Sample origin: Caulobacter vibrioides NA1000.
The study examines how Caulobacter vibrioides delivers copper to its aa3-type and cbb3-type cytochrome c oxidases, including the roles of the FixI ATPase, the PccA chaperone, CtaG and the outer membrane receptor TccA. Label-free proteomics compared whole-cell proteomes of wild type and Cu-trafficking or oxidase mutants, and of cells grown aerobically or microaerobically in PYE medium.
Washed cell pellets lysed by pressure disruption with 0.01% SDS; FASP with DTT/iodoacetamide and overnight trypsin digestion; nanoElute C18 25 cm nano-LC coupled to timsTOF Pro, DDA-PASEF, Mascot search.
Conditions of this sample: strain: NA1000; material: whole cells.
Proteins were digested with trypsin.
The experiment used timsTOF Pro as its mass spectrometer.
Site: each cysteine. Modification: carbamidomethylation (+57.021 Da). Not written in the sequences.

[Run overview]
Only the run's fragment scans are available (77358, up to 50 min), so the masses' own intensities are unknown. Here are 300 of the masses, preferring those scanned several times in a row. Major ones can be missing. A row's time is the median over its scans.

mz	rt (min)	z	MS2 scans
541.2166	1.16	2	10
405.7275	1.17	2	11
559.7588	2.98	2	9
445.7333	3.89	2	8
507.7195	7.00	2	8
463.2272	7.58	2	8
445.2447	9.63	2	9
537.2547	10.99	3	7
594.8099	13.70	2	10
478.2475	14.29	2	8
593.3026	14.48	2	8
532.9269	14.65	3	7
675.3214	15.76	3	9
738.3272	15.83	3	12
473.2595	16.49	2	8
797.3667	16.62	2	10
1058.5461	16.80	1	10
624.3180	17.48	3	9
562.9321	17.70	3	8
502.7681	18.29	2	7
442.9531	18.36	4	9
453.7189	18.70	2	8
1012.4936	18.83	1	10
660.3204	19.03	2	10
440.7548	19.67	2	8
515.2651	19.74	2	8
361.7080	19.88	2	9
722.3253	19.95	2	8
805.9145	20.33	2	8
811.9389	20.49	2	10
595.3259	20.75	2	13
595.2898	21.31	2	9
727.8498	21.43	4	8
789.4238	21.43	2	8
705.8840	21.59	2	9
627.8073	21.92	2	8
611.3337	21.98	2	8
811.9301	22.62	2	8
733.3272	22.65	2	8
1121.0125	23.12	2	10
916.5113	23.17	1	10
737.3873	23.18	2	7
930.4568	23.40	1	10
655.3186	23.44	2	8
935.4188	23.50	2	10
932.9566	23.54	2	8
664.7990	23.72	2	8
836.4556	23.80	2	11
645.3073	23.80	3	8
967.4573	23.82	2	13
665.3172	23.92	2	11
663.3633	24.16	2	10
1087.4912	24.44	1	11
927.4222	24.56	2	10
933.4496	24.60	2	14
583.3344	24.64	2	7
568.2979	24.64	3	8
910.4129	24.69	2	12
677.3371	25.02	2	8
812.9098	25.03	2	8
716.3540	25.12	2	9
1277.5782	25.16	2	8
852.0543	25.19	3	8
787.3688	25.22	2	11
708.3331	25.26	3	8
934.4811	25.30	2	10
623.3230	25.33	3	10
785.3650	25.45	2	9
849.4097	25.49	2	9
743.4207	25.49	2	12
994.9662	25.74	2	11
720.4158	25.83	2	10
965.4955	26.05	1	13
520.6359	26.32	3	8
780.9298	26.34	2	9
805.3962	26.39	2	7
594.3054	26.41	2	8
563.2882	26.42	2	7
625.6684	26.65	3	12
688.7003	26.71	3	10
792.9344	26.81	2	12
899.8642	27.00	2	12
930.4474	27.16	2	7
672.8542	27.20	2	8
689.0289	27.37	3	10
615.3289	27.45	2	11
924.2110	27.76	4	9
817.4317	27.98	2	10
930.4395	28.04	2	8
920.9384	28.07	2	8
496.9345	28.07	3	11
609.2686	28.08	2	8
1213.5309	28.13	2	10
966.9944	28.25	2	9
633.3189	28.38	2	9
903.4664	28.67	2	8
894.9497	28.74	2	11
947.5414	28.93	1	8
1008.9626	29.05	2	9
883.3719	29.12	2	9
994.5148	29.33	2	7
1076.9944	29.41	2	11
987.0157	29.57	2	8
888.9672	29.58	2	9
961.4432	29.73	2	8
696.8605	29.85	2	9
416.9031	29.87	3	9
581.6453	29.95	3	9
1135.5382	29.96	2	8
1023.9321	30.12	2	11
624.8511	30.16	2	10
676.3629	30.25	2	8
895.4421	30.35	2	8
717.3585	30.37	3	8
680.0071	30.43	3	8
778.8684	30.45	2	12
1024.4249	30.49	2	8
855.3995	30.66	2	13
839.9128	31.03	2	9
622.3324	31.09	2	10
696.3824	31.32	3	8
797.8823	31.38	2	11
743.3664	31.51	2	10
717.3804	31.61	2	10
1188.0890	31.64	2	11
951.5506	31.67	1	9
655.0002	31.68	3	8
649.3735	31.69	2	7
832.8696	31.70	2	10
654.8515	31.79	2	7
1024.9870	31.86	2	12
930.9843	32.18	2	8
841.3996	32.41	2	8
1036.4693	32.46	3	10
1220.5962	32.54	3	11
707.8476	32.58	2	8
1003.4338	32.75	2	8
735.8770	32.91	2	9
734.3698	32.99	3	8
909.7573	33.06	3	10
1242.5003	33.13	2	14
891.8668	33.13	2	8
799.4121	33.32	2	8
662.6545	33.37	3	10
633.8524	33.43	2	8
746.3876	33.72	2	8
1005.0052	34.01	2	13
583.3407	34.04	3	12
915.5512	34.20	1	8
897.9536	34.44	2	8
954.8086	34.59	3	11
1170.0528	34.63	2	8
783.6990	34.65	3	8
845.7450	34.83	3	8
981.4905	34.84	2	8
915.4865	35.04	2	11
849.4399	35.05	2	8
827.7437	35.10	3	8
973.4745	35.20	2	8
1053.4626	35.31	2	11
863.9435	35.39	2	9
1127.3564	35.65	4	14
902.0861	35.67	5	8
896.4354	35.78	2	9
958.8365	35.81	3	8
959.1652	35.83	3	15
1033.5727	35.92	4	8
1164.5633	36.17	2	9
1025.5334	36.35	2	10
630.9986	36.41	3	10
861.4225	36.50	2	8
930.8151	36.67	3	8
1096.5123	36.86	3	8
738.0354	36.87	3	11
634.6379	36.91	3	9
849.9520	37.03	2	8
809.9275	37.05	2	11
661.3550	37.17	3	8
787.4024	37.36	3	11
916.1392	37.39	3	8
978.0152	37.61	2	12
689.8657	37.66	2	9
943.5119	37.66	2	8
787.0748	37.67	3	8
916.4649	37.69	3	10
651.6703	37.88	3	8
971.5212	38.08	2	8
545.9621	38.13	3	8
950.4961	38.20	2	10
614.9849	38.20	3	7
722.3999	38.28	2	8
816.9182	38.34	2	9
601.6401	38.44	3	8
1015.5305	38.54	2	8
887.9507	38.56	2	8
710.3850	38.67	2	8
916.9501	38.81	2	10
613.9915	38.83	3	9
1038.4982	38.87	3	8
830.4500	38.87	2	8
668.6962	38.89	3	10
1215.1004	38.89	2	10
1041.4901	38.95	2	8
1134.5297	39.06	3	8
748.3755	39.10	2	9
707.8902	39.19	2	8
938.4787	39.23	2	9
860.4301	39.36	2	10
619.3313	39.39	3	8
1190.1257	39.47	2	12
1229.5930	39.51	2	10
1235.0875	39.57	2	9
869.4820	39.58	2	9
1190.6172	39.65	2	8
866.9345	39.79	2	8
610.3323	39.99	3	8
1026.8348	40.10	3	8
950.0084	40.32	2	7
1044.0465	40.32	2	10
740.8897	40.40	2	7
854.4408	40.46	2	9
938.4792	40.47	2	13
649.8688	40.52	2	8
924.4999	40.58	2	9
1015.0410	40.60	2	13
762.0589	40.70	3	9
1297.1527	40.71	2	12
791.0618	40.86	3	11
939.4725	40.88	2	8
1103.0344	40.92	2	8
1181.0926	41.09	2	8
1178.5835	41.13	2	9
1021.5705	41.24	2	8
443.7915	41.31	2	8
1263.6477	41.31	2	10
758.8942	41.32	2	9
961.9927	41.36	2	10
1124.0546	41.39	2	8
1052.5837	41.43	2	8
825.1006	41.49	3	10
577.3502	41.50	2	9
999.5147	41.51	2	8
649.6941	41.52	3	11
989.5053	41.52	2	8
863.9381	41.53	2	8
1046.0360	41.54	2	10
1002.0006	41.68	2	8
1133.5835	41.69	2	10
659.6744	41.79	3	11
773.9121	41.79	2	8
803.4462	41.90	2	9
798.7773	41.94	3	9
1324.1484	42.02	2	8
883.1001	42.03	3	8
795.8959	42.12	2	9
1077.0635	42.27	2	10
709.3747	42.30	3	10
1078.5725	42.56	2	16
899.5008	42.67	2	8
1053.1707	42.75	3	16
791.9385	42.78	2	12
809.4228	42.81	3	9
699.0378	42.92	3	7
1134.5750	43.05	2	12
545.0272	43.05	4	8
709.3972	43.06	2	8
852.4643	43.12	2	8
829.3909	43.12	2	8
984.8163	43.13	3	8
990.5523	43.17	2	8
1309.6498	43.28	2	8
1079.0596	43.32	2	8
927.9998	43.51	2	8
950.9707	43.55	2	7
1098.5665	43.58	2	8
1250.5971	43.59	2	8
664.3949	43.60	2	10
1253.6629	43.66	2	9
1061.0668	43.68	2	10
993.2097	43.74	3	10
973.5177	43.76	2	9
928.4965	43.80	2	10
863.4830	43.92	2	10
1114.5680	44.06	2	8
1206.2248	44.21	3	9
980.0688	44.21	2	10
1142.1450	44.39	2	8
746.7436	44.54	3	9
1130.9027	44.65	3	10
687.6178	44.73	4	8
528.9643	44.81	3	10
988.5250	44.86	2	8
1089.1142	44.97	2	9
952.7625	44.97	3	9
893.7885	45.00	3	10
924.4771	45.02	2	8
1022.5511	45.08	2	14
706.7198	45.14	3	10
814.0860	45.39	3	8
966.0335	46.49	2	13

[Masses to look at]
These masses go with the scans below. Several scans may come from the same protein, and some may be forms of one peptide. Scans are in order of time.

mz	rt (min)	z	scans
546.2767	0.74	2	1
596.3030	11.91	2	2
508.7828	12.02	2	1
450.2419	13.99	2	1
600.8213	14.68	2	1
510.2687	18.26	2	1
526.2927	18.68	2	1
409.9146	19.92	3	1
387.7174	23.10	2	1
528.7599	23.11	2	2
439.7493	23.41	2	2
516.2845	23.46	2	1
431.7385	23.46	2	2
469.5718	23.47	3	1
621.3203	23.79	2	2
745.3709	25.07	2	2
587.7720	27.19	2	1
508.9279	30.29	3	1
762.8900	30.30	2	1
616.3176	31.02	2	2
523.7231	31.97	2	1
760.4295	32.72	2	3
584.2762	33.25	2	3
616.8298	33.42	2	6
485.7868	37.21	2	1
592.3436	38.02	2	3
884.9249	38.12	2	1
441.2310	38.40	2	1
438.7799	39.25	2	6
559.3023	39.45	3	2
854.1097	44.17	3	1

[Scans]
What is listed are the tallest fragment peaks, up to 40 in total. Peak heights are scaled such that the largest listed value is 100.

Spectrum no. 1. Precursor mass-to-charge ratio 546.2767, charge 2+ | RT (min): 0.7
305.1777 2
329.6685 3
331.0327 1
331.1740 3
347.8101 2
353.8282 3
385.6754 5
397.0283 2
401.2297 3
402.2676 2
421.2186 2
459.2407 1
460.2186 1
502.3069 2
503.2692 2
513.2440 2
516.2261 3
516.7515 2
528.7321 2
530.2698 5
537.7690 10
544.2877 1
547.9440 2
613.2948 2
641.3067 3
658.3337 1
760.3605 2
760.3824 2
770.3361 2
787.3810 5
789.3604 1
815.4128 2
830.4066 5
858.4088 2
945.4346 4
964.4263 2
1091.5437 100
Fragment matches:
y3	305.18
b3	331.17
b6	530.27
b7	658.33
b7++	329.67
b8	787.38
b9	858.41
b10	945.43
y9-H2O	830.41
b6-NH3	513.24
b7-NH3	641.31
b8-NH3	770.34
b8-NH3++	385.68
precursor-NH3++	537.77
precursor	1091.54
Suggested sequence: RSSAGAQEASK - 0.99

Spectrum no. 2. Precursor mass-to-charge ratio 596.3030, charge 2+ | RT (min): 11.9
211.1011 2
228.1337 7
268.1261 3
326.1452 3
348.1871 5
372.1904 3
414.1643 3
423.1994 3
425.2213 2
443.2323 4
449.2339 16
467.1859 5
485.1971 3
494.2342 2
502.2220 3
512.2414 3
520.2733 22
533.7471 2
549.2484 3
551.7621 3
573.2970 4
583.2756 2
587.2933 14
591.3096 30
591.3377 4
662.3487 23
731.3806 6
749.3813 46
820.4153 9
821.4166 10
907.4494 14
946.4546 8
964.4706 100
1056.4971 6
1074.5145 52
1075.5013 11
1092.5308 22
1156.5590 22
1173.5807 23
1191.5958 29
Fragment matches:
y4	348.19
y5	449.23
y6	520.27
y7	591.31
y8	662.35
y9	749.38
y10	820.42
y11	907.45
y12	964.47
y13	1092.53
b2	228.13
b4	372.19
b5	443.23
y7-H2O	573.30
y12-H2O	946.45
y13-H2O	1074.51
y13-NH3	1075.50
b3-NH3	268.13
b5-H2O	425.22
b6-H2O	512.24
b7-H2O	583.28
precursor-H2O++	587.29
precursor	1191.60
Suggested sequence: VQGSASAAATGGSK - 0.99

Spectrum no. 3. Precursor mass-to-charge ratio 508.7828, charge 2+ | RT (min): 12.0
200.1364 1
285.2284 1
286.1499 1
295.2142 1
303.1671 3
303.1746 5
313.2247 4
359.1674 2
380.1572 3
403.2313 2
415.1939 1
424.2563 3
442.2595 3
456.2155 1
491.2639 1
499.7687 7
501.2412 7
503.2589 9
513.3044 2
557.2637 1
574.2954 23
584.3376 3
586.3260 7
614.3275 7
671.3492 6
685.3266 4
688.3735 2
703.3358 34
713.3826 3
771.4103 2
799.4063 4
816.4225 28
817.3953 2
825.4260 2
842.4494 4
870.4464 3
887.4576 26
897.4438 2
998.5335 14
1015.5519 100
Fragment matches:
y4	403.23
b3	359.17
b5	501.24
b6	614.33
b7	671.35
b8	799.41
b9	870.45
a8	771.41
a9	842.45
precursor-H2O++	499.77
Suggested sequence: RSDAALGQAK - 0.90
Likely interfering peptide: KAIEAAEQR/2 at m/z 508.28, with b3 313.22, y4 503.26, b5 513.30, y5 574.30, b6 584.34, y6 703.34, b7 713.38, y7 816.42, y8 887.46

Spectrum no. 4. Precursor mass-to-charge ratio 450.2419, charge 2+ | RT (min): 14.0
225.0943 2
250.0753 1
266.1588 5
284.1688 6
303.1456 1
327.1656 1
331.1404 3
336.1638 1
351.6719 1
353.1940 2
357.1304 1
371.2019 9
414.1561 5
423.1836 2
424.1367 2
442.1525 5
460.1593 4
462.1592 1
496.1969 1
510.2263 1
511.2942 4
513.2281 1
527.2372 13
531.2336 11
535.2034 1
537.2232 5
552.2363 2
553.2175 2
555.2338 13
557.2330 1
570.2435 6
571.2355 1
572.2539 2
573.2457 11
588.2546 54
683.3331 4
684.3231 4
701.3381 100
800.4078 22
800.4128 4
Fragment matches:
y2	284.17
y3	371.20
y4	531.23
y5	588.25
y6	701.34
y7	800.41
y2-H2O	266.16
y3-H2O	353.19
y4-H2O	513.23
y5-H2O	570.24
y6-H2O	683.33
LGC internal	331.14
GCSH internal	442.15
Suggested sequence: VVLGCSHK - 0.99

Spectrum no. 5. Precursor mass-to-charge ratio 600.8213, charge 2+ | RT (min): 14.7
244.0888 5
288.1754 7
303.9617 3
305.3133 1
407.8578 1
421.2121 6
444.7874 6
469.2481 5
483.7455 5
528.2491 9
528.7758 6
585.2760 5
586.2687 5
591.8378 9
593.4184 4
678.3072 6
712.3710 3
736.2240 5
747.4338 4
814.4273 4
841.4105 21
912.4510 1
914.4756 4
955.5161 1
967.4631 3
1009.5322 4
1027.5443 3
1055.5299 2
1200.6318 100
Fragment matches:
b4	528.25
b6	712.37
b7	841.41
b7++	421.21
b8	912.45
precursor	1200.63
Suggested sequence: RNQELAEAAAK - 0.90

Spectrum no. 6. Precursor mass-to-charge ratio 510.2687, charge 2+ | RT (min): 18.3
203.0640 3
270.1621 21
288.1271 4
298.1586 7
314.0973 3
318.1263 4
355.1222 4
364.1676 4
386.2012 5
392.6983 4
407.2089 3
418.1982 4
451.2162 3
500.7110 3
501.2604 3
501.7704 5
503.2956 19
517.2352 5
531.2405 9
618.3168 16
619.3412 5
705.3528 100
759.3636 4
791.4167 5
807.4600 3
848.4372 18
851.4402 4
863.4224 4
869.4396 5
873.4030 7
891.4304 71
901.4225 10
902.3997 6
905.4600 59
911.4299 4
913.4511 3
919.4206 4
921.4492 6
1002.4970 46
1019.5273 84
Fragment matches:
y4	503.30
y5	618.32
y6	705.35
y7	891.43
b4	517.24
b2-NH3	298.16
precursor-H2O++	501.26
precursor	1019.53
Suggested sequence: KWSDSQLR - 0.99

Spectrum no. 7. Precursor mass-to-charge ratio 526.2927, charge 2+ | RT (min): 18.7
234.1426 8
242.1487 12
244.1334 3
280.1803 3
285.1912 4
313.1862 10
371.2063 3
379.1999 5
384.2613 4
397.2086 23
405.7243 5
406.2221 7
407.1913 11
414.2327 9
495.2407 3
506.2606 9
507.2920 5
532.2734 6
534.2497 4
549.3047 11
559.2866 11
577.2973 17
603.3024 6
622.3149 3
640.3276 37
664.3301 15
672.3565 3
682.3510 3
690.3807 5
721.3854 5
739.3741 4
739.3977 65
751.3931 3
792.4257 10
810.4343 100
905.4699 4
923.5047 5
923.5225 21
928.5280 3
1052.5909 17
Fragment matches:
y2	234.14
y3	397.21
y5	640.33
y6	739.40
y7	810.43
y7++	405.72
y8	923.52
b3	242.15
b4	313.19
b9	905.47
y3-H2O	379.20
y4-H2O	507.29
y5-H2O	622.31
y6-H2O	721.39
y7-H2O	792.43
a4	285.19
DKY internal	407.19
AVDK internal	414.23
VDKY internal	506.26
Suggested sequence: GAIAVDKYSK - 0.99

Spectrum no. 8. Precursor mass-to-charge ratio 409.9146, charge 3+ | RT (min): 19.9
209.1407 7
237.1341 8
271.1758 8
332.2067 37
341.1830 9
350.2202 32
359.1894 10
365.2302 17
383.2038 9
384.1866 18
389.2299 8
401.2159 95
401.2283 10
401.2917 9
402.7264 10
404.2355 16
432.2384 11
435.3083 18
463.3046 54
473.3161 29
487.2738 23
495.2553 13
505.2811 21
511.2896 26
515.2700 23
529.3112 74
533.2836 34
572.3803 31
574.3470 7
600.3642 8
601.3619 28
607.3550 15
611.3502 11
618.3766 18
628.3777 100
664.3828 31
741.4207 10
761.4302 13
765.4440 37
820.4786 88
Fragment matches:
y3	401.22
y4	529.31
y5	628.38
y6	765.44
b2	237.13
b3	350.22
b4	463.30
b5	600.36
y3-H2O	383.20
y3-NH3	384.19
y5-NH3	611.35
b3-H2O	332.21
a2	209.14
a4	435.31
HVK internal	365.23
Suggested sequence: HVLLHVKPER - 0.99

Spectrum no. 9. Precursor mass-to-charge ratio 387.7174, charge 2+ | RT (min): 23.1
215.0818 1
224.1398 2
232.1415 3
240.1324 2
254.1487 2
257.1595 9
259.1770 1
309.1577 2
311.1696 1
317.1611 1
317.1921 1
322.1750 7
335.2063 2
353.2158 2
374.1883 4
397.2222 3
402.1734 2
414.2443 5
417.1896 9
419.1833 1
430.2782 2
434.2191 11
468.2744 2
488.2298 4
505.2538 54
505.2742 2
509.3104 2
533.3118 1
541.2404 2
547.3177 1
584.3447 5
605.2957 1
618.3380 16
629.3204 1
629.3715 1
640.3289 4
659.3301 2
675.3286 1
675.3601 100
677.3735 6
Fragment matches:
y3	434.22
y4	505.25
y5	618.34
y6	675.36
y2-NH3	257.16
y3-NH3	417.19
y4-NH3	488.23
Suggested sequence: VGLACVR - 0.99

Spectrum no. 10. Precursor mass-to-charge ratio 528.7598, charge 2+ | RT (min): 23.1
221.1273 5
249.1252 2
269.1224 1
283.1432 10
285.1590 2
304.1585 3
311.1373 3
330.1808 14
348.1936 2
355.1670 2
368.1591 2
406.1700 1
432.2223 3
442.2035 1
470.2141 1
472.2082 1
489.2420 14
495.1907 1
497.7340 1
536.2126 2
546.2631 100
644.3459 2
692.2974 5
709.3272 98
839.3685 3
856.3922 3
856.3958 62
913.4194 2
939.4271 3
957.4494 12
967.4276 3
Fragment matches:
y2	304.16
y3	432.22
y4	489.24
y5	546.26
y6	709.33
y6++	355.17
y7	856.40
y8	957.45
b3	348.19
y6-NH3	692.30
y7-NH3	839.37
y8-H2O	939.43
b3-H2O	330.18
TF-CO internal	221.13
TF internal	249.13
FY-CO internal	283.14
FY internal	311.14
FYG internal	368.16
YGGQ internal	406.17
Suggested sequence: VTFYGGQER - 0.99

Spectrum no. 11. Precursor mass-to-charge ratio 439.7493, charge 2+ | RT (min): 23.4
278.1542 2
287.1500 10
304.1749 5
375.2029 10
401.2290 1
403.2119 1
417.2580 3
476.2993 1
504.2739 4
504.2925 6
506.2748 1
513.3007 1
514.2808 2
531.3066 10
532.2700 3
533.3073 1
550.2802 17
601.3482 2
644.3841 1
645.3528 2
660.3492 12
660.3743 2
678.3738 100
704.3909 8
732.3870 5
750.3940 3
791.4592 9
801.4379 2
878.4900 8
Fragment matches:
y2	278.15
y3	375.20
y4	531.31
y5	678.37
y6	791.46
b4	504.29
b5	601.35
b6	732.39
y4-NH3	514.28
a4	476.30
a6	704.39
precursor	878.49
FR internal	304.17
FRP internal	401.23
IFR internal	417.26
FRPM internal	532.27
Suggested sequence: SIFRPMK - 0.99

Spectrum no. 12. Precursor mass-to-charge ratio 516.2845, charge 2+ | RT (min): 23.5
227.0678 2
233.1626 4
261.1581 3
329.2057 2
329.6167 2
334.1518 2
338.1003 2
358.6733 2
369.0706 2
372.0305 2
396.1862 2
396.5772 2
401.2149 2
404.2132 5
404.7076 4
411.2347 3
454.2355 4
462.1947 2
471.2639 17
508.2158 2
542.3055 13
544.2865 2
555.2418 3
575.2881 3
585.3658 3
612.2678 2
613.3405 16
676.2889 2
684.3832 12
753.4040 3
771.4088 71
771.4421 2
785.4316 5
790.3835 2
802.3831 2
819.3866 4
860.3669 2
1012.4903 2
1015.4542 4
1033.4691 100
Fragment matches:
y4	471.26
y5	542.31
y6	613.34
y7	684.38
y8	771.41
b2	261.16
y4-NH3	454.24
y8-H2O	753.40
b4-H2O	401.21
a2	233.16
Suggested sequence: FISAAAPQAR - 0.99

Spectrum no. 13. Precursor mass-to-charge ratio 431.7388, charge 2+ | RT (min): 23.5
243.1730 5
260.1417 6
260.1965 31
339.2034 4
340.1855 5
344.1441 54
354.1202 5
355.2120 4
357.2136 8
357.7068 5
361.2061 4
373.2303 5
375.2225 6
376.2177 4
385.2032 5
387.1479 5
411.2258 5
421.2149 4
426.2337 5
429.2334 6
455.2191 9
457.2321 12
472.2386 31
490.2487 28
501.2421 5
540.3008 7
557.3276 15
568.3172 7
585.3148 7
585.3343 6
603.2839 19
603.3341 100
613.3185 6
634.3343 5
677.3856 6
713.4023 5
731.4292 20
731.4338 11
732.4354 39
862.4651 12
Fragment matches:
y2	260.20
y3	375.22
y4	490.25
y5	603.33
y6	731.43
b2	260.14
b3	373.23
b5	603.28
y2-NH3	243.17
y3-H2O	357.21
y4-H2O	472.24
y5-H2O	585.31
y6-NH3++	357.71
b3-H2O	355.21
precursor	862.47
LDD internal	344.14
LDDL internal	457.23
Suggested sequence: MKLDDLK - 0.99

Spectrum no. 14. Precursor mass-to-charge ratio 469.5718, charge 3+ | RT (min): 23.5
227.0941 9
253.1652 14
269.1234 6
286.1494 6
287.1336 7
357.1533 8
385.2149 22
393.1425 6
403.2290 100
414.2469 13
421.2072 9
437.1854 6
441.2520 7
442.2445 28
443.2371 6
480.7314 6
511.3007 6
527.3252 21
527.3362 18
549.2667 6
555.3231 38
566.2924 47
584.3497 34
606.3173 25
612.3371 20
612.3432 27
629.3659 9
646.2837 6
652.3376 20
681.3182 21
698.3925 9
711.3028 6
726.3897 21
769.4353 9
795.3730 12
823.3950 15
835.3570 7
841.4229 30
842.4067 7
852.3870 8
Fragment matches:
y3	403.23
y4	566.29
y5	681.32
y6	795.37
y7	852.39
b3	385.21
b4	442.24
b5	555.32
b6	612.34
b7	726.39
b8	841.42
b8++	421.21
y2-H2O	286.15
y2-NH3	287.13
y4-NH3	549.27
y7-NH3	835.36
b2-NH3	253.17
b8-H2O	823.40
a4	414.25
a5	527.33
a6	584.35
a7	698.39
NDY internal	393.14
Suggested sequence: LRDGLGNDYVER - 0.99

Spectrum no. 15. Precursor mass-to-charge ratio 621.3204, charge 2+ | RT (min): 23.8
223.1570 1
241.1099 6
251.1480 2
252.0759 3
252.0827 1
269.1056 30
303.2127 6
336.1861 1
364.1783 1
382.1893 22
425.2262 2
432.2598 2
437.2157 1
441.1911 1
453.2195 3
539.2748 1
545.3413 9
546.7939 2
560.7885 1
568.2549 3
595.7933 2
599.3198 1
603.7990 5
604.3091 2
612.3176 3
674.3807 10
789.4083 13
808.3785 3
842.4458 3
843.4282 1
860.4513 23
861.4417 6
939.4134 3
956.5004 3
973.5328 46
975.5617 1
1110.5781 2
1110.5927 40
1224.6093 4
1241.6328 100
Fragment matches:
y2	303.21
y3	432.26
y4	545.34
y5	674.38
y6	789.41
y7	860.45
y8	973.53
y9	1110.59
b2	269.11
b3	382.19
b4	453.22
b5	568.25
b8	939.41
y7-H2O	842.45
y7-NH3	843.43
y8-NH3	956.50
y9-H2O++	546.79
b3-H2O	364.18
a2	241.11
precursor-H2O++	612.32
precursor	1241.63
HL-CO internal	223.16
HL internal	251.15
HLAD internal	437.22
Suggested sequence: MHLADELEKR - 0.99

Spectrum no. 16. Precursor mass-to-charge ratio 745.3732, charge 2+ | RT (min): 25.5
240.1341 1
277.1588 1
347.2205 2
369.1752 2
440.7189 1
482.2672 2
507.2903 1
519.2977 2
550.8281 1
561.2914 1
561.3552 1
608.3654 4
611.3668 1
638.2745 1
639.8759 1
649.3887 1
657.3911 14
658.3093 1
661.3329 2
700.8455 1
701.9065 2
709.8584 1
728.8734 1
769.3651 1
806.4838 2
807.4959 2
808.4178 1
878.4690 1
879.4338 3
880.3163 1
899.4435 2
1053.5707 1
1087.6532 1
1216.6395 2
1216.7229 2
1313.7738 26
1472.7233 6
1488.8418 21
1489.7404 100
Fragment matches:
y6	808.42
y7	879.43
y9++	561.29
y11++	661.33
y12++	709.86
b3	240.13
b4	369.18
b5	482.27
b8	769.37
b12++	658.31
y12-H2O++	700.85
precursor	1489.74
Suggested sequence: APAELEASEFNRR - 0.90

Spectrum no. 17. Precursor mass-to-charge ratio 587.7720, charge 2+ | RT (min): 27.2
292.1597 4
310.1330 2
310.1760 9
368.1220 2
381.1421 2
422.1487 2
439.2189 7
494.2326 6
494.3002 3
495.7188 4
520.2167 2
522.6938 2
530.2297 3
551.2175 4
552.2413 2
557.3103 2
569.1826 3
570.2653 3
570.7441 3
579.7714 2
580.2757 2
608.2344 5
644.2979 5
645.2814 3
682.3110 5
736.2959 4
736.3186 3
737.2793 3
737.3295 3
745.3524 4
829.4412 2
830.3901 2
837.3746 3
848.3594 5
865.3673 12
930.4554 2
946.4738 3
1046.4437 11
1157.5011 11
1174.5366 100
Fragment matches:
y2	310.18
y3	439.22
y5	682.31
y8	1046.44
b6	736.32
b7	865.37
a7	837.37
precursor	1174.54
Suggested sequence: KGCFGWEYK - 0.99

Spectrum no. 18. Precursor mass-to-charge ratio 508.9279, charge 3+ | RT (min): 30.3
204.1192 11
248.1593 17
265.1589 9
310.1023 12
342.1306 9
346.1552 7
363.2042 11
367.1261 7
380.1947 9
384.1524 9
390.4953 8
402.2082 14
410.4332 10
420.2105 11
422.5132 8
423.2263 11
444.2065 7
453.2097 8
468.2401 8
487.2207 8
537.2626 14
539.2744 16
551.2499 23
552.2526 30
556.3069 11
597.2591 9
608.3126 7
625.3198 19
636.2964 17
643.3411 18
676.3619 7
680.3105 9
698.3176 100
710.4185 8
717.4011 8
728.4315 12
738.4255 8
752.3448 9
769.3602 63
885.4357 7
Fragment matches:
y2	248.16
y4	420.21
y5	551.25
y6	698.32
y7	769.36
b5	556.31
b6	643.34
y3-NH3	346.16
y6-H2O	680.31
b4-NH3	468.24
b5-NH3	539.27
b6-H2O	625.32
b7-H2O	738.43
Suggested sequence: LKENASIAFMGDTK - 0.99

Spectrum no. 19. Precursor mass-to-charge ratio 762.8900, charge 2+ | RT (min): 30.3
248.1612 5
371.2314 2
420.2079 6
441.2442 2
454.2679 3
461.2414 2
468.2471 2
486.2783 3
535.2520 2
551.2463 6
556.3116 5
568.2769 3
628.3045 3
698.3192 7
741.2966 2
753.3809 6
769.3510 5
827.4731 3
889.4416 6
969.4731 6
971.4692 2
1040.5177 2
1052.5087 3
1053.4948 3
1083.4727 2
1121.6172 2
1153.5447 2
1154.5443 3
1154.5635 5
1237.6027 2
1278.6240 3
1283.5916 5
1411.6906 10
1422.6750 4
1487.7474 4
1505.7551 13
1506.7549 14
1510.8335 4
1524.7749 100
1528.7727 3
The same neutral mass as scan 18, in a different charge state and at about the same time. Shared peaks include that scan's b5, y2, y4, y5, y6 and y7.
Fragment matches:
y2	248.16
y4	420.21
y5	551.25
y6	698.32
y7	769.35
y9	969.47
y10	1040.52
y11	1154.54
y12	1283.59
y13	1411.69
b3	371.23
b5	556.31
b8	827.47
b4-NH3	468.25
precursor	1524.77
Suggested sequence: LKENASIAFMGDTK - 0.99

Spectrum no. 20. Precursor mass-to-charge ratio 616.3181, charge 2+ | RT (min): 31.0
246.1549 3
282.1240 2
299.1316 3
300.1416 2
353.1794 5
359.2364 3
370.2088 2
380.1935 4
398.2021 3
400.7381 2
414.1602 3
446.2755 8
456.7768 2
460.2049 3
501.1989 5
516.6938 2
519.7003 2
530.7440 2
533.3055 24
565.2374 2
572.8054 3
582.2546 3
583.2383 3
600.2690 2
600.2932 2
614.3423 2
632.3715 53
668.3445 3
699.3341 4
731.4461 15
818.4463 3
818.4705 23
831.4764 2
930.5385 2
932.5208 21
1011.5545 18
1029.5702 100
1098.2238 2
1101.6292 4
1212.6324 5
Fragment matches:
y2	246.15
y3	359.24
y4	446.28
y5	533.31
y6	632.37
y7	731.45
y8	818.47
y9	932.52
y10	1029.57
y11++	572.81
b4	414.16
b5	501.20
b6	600.27
b7	699.33
y8-H2O++	400.74
y10-H2O	1011.55
b6-H2O	582.25
b6-NH3	583.24
PNSV internal	398.20
Suggested sequence: SDPNSVVSSLAR - 0.99

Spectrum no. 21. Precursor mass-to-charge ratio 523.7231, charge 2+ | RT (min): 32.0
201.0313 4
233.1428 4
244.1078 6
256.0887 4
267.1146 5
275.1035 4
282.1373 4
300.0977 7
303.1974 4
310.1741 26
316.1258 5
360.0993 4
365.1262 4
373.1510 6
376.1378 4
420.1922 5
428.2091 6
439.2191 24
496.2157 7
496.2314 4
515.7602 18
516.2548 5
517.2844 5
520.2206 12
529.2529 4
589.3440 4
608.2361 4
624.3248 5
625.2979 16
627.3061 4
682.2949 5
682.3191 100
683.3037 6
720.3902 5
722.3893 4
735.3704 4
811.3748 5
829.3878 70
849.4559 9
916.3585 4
Relative to scan 17, this peptide measures about 128.10 Da lighter. The peaks in common include that scan's y2, y3 and y5.
Fragment matches:
y2	310.17
y3	439.22
y4	625.30
y5	682.32
y6	829.39
b3	365.13
y6-H2O	811.37
GW internal	244.11
GWE internal	373.15
FGWE internal	520.22
Suggested sequence: GCFGWEYK - 0.99

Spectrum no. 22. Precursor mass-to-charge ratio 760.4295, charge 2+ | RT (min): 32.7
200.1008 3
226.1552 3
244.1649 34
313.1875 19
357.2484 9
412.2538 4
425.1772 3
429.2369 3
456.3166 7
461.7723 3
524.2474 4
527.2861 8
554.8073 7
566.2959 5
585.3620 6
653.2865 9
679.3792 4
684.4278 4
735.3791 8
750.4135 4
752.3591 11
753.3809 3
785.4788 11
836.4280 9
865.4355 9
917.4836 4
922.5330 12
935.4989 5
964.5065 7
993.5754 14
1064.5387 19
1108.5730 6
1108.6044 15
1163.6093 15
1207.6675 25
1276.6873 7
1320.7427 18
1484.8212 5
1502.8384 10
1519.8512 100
Fragment matches:
y2	244.16
y3	357.25
y4	456.32
y5	585.36
y6	684.43
y7	785.48
y8	922.53
y8++	461.77
y9	993.58
y10	1108.60
y10++	554.81
y11	1207.67
y12	1320.74
b2	200.10
b3	313.19
b4	412.25
b5	527.29
b7	735.38
b8	836.43
b9	935.50
b10	1064.54
b11	1163.61
b12	1276.69
y2-H2O	226.16
b9-H2O	917.48
precursor	1519.85
DAHT internal	425.18
TVEV internal	429.24
Suggested sequence: AQIVDAHTVEVLPK - 0.99

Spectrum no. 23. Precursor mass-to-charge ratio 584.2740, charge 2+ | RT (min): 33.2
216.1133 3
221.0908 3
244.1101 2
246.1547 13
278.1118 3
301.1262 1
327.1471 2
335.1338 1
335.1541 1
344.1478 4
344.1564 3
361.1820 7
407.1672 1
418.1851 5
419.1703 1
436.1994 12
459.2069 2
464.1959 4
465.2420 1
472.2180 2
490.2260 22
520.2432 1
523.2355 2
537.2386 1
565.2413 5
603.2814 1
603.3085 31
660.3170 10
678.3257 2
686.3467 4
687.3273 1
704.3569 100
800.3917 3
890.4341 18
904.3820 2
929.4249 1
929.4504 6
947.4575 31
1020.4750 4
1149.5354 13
Fragment matches:
y2	246.15
y3	361.18
y4	490.23
y5	603.31
y6	704.36
y7	890.43
y8	947.46
b2	221.09
b3	278.11
b4	464.20
b5	565.24
b6	678.33
y3-NH3	344.16
y4-H2O	472.22
y6-H2O	686.35
y6-NH3	687.33
y8-H2O	929.45
b6-H2O	660.32
b8-H2O	904.38
a4	436.20
GW-CO internal	216.11
GW internal	244.11
TIED internal	459.21
Suggested sequence: GYGWTIEDAR - 0.99

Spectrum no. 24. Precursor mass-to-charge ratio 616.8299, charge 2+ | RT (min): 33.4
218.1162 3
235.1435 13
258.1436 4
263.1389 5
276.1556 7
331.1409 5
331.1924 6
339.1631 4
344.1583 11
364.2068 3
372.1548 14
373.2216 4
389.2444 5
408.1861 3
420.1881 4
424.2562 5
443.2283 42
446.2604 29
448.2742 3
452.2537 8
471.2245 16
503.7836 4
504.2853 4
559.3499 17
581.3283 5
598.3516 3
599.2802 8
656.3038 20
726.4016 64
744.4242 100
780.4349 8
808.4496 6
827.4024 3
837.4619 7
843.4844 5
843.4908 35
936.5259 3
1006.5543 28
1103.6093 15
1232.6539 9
Fragment matches:
y2	276.16
y3	389.24
y4	446.26
y5	559.35
y7	744.42
y8	843.49
y9	1006.55
y9++	503.78
y10	1103.61
y2-H2O	258.14
y6-H2O	598.35
y7-NH3++	364.21
b3-H2O	372.15
b4-H2O	471.22
b5-H2O	599.28
b6-H2O	656.30
b8-NH3	827.40
precursor	1232.65
YV-CO internal	235.14
YV internal	263.14
y9++ iso1	504.29
Suggested sequence: EPYVQGLGLEK - 0.99

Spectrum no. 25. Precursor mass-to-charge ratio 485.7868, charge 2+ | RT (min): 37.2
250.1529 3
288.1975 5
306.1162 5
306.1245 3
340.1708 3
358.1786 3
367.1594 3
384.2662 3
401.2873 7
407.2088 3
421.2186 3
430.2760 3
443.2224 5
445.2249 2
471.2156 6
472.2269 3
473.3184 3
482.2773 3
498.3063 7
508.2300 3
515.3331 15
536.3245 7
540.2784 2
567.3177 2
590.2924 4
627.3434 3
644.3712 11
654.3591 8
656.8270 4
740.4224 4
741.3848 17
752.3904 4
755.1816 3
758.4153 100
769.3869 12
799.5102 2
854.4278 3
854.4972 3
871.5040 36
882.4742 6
Fragment matches:
y2	288.20
y3	401.29
y5	644.37
y3-NH3	384.27
y4-H2O	498.31
y5-NH3	627.34
Suggested sequence: TKPQDLLR - 0.45

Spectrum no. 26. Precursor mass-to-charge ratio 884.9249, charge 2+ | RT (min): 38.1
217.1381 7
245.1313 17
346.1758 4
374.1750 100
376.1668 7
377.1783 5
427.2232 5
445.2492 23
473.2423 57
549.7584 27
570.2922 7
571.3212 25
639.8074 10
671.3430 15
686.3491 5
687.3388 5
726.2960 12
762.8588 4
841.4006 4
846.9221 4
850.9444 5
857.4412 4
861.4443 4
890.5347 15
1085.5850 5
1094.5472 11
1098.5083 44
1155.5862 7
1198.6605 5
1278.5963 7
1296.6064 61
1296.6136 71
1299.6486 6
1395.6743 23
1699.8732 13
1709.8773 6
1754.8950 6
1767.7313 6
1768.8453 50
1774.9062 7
Fragment matches:
y5	571.32
y6	686.35
y10	1098.51
y10++	549.76
y12	1296.61
y13	1395.67
y14++	762.86
b2	245.13
b3	374.18
b4	473.24
b5	570.29
b6	671.34
y12-H2O	1278.60
y12-H2O++	639.81
a2	217.14
a3	346.18
a4	445.25
precursor	1768.85
Suggested sequence: MLEVPTPAEDDPLGER - 0.90

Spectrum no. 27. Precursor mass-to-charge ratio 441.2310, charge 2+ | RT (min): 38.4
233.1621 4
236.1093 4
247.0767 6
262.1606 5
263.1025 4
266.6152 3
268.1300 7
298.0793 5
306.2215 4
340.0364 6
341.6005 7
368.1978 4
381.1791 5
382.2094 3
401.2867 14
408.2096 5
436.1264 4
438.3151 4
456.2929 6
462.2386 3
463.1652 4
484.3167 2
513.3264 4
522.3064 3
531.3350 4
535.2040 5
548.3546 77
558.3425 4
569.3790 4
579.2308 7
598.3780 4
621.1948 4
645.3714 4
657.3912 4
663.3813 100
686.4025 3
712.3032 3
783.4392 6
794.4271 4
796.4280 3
Fragment matches:
y3	401.29
y4	548.35
y5	663.38
y6	794.43
y4-NH3	531.34
y5-H2O	645.37
b4-H2O	463.17
MD internal	247.08
DF internal	263.10
Suggested sequence: SMDFLLR - 0.99

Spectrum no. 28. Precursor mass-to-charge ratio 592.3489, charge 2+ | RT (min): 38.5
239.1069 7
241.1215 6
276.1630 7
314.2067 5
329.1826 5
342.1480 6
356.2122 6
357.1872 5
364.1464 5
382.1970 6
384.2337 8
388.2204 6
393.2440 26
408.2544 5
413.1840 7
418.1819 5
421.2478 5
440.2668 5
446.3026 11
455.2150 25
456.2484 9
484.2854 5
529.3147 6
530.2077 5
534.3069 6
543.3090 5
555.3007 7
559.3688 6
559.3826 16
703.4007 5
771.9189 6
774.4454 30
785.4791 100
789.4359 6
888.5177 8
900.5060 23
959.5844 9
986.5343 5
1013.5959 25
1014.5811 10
Fragment matches:
y4	446.30
y5	559.38
y7	785.48
y7++	393.24
y8	900.51
y9	1013.60
y7-H2O++	384.23
LDPE internal	455.22
Suggested sequence: AVLDPEIVSLK - 0.99

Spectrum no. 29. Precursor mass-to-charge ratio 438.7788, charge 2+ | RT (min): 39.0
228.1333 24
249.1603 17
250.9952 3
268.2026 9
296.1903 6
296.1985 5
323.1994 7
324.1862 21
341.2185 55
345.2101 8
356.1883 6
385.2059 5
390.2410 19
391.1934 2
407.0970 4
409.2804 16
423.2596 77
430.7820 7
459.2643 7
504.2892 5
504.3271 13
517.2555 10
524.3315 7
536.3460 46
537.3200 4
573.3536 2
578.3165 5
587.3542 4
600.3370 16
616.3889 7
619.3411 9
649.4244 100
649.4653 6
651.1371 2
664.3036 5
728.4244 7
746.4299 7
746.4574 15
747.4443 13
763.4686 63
Fragment matches:
y3	423.26
y4	536.35
y5	649.42
y6	763.47
b2	228.13
b3	341.22
b3-NH3	324.19
b5-NH3	600.34
LLY internal	390.24
Suggested sequence: LNLLYLK - 0.90

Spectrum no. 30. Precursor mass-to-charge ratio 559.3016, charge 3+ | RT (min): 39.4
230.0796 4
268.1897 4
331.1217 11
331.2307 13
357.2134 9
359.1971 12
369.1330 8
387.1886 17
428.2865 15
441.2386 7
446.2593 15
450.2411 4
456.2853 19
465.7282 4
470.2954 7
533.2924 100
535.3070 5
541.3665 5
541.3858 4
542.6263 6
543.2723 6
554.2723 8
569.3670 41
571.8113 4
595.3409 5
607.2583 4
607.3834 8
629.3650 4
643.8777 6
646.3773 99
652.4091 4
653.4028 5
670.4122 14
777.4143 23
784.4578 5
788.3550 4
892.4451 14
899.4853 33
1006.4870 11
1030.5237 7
Fragment matches:
y3	331.23
y4	446.26
y5	533.29
y6	646.38
y7	777.41
y8	892.45
y9	1006.49
y10++	554.27
b3	357.21
b4	456.29
b5	569.37
b6	670.41
b7	784.46
b8	899.49
b8++	450.24
b9	1030.52
b6-H2O	652.41
b8-H2O++	441.24
a4	428.29
LSDA internal	387.19
Suggested sequence: KLDVITNDMLSDALK - 0.99

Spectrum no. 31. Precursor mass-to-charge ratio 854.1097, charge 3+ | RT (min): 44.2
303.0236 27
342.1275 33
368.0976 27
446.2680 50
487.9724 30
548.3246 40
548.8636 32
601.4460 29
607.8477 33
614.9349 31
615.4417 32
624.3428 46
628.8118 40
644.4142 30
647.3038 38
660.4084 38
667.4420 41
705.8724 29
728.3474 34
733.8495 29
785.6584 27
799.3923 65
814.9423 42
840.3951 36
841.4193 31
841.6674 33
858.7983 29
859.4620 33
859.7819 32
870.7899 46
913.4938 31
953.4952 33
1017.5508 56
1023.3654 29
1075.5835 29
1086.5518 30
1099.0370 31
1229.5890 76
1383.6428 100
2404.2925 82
Fragment matches:
y4	446.27
y6	660.41
y9	1017.55
b11	1229.59
b8-H2O	840.40
b9-H2O	953.50
b13-H2O	1383.64
b14-NH3++	728.35
Suggested sequence: RSEQQAASLEETAAALDEITATVR - 0.60

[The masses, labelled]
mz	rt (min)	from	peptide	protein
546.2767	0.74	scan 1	RSSAGAQEASK	Methyl-accepting chemotaxis protein (A0A0H3C535)
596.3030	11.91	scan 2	VQGSASAAATGGSK	Methyl-accepting chemotaxis protein (A0A0H3C535)
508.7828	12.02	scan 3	RSDAALGQAK	site-specific DNA-methyltransferase (adenine-specific) (A0A0H3C6H9)
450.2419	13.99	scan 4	VVLGCSHK	Glutathione reductase (A0A0H3C9N8)
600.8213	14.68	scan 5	RNQELAEAAAK	Methyl-accepting chemotaxis protein (A0A0H3C535)
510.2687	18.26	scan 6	KWSDSQLR	site-specific DNA-methyltransferase (adenine-specific) (A0A0H3C6H9)
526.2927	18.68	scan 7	GAIAVDKYSK	Glutathione reductase (A0A0H3C9N8)
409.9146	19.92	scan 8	HVLLHVKPER	site-specific DNA-methyltransferase (adenine-specific) (A0A0H3C6H9)
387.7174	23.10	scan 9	VGLACVR	site-specific DNA-methyltransferase (adenine-specific) (A0A0H3C6H9)
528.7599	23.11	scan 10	VTFYGGQER	Glutathione reductase (A0A0H3C9N8)
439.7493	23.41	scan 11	SIFRPMK	Glutathione reductase (A0A0H3C9N8)
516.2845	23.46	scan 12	FISAAAPQAR	Fe-S cluster assembly ABC-type transport system, permease and ATPase components (A0A0H3C7S0)
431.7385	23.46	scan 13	MKLDDLK	Methyl-accepting chemotaxis protein (A0A0H3C535)
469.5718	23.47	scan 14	LRDGLGNDYVER	site-specific DNA-methyltransferase (adenine-specific) (A0A0H3C6H9)
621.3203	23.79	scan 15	MHLADELEKR	Glutathione reductase (A0A0H3C9N8)
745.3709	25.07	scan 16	APAELEASEFNRR	Methyl-accepting chemotaxis protein (A0A0H3C535)
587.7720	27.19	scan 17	KGCFGWEYK	site-specific DNA-methyltransferase (adenine-specific) (A0A0H3C6H9)
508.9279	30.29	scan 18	LKENASIAFMGDTK	site-specific DNA-methyltransferase (adenine-specific) (A0A0H3C6H9)
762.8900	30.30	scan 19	LKENASIAFMGDTK	site-specific DNA-methyltransferase (adenine-specific) (A0A0H3C6H9)
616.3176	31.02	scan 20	SDPNSVVSSLAR	AlphaE superfamily protein (A0A0H3C9Z8)
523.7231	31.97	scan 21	GCFGWEYK	site-specific DNA-methyltransferase (adenine-specific) (A0A0H3C6H9)
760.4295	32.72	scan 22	AQIVDAHTVEVLPK	Glutathione reductase (A0A0H3C9N8)
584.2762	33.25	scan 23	GYGWTIEDAR	Glutathione reductase (A0A0H3C9N8)
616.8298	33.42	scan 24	EPYVQGLGLEK	Glutathione reductase (A0A0H3C9N8)
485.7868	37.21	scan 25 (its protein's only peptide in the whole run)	TKPQDLLR (only a guess)	Uncharacterized protein (Q9AC43), if the peptide is right (rests on one peptide)
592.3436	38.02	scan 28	AVLDPEIVSLK	Methyl-accepting chemotaxis protein (A0A0H3C535)
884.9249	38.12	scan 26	MLEVPTPAEDDPLGER	site-specific DNA-methyltransferase (adenine-specific) (A0A0H3C6H9)
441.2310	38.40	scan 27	SMDFLLR	Fe-S cluster assembly ABC-type transport system, permease and ATPase components (A0A0H3C7S0)
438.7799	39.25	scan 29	LNLLYLK	AlphaE superfamily protein (A0A0H3C9Z8)
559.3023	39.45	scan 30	KLDVITNDMLSDALK	fbp
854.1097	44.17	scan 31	RSEQQAASLEETAAALDEITATVR (uncertain)	Methyl-accepting chemotaxis protein (A0A0H3C535), if the peptide is right

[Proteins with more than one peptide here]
- Scans 1, 2, 5, 13, 16 and 28: 6 peptides of Methyl-accepting chemotaxis protein (CCNA_00348, A0A0H3C535). These scans cover residues 1-7, 49-61, 148-158, 282-292, 394-404 and 593-606 of its 667 residues. Scan 31 may belong here too.
- Scans 3, 6, 8, 9, 14, 17, 18, 19, 21 and 26: 9 peptides of site-specific DNA-methyltransferase (adenine-specific) (CCNA_00869, A0A0H3C6H9). These scans cover residues 9-16, 31-46, 68-76, 385-394, 450-456, 533-544, 662-675 and 744-753 of its 985 residues.
- Scans 4, 7, 10, 11, 15, 22, 23 and 24: 8 peptides of Glutathione reductase (CCNA_02387, A0A0H3C9N8). These scans cover residues 69-78, 115-128, 219-228, 232-239, 271-281, 290-299 and 377-392 of its 466 residues.
- Scans 12 and 27: 2 peptides of Fe-S cluster assembly ABC-type transport system, permease and ATPase components (CCNA_01374, A0A0H3C7S0). These scans cover residues 128-137 and 186-192 of its 643 residues.
- Scans 20 and 29: 2 peptides of AlphaE superfamily protein (CCNA_01673, A0A0H3C9Z8). These scans cover residues 75-86 and 106-112 of its 315 residues.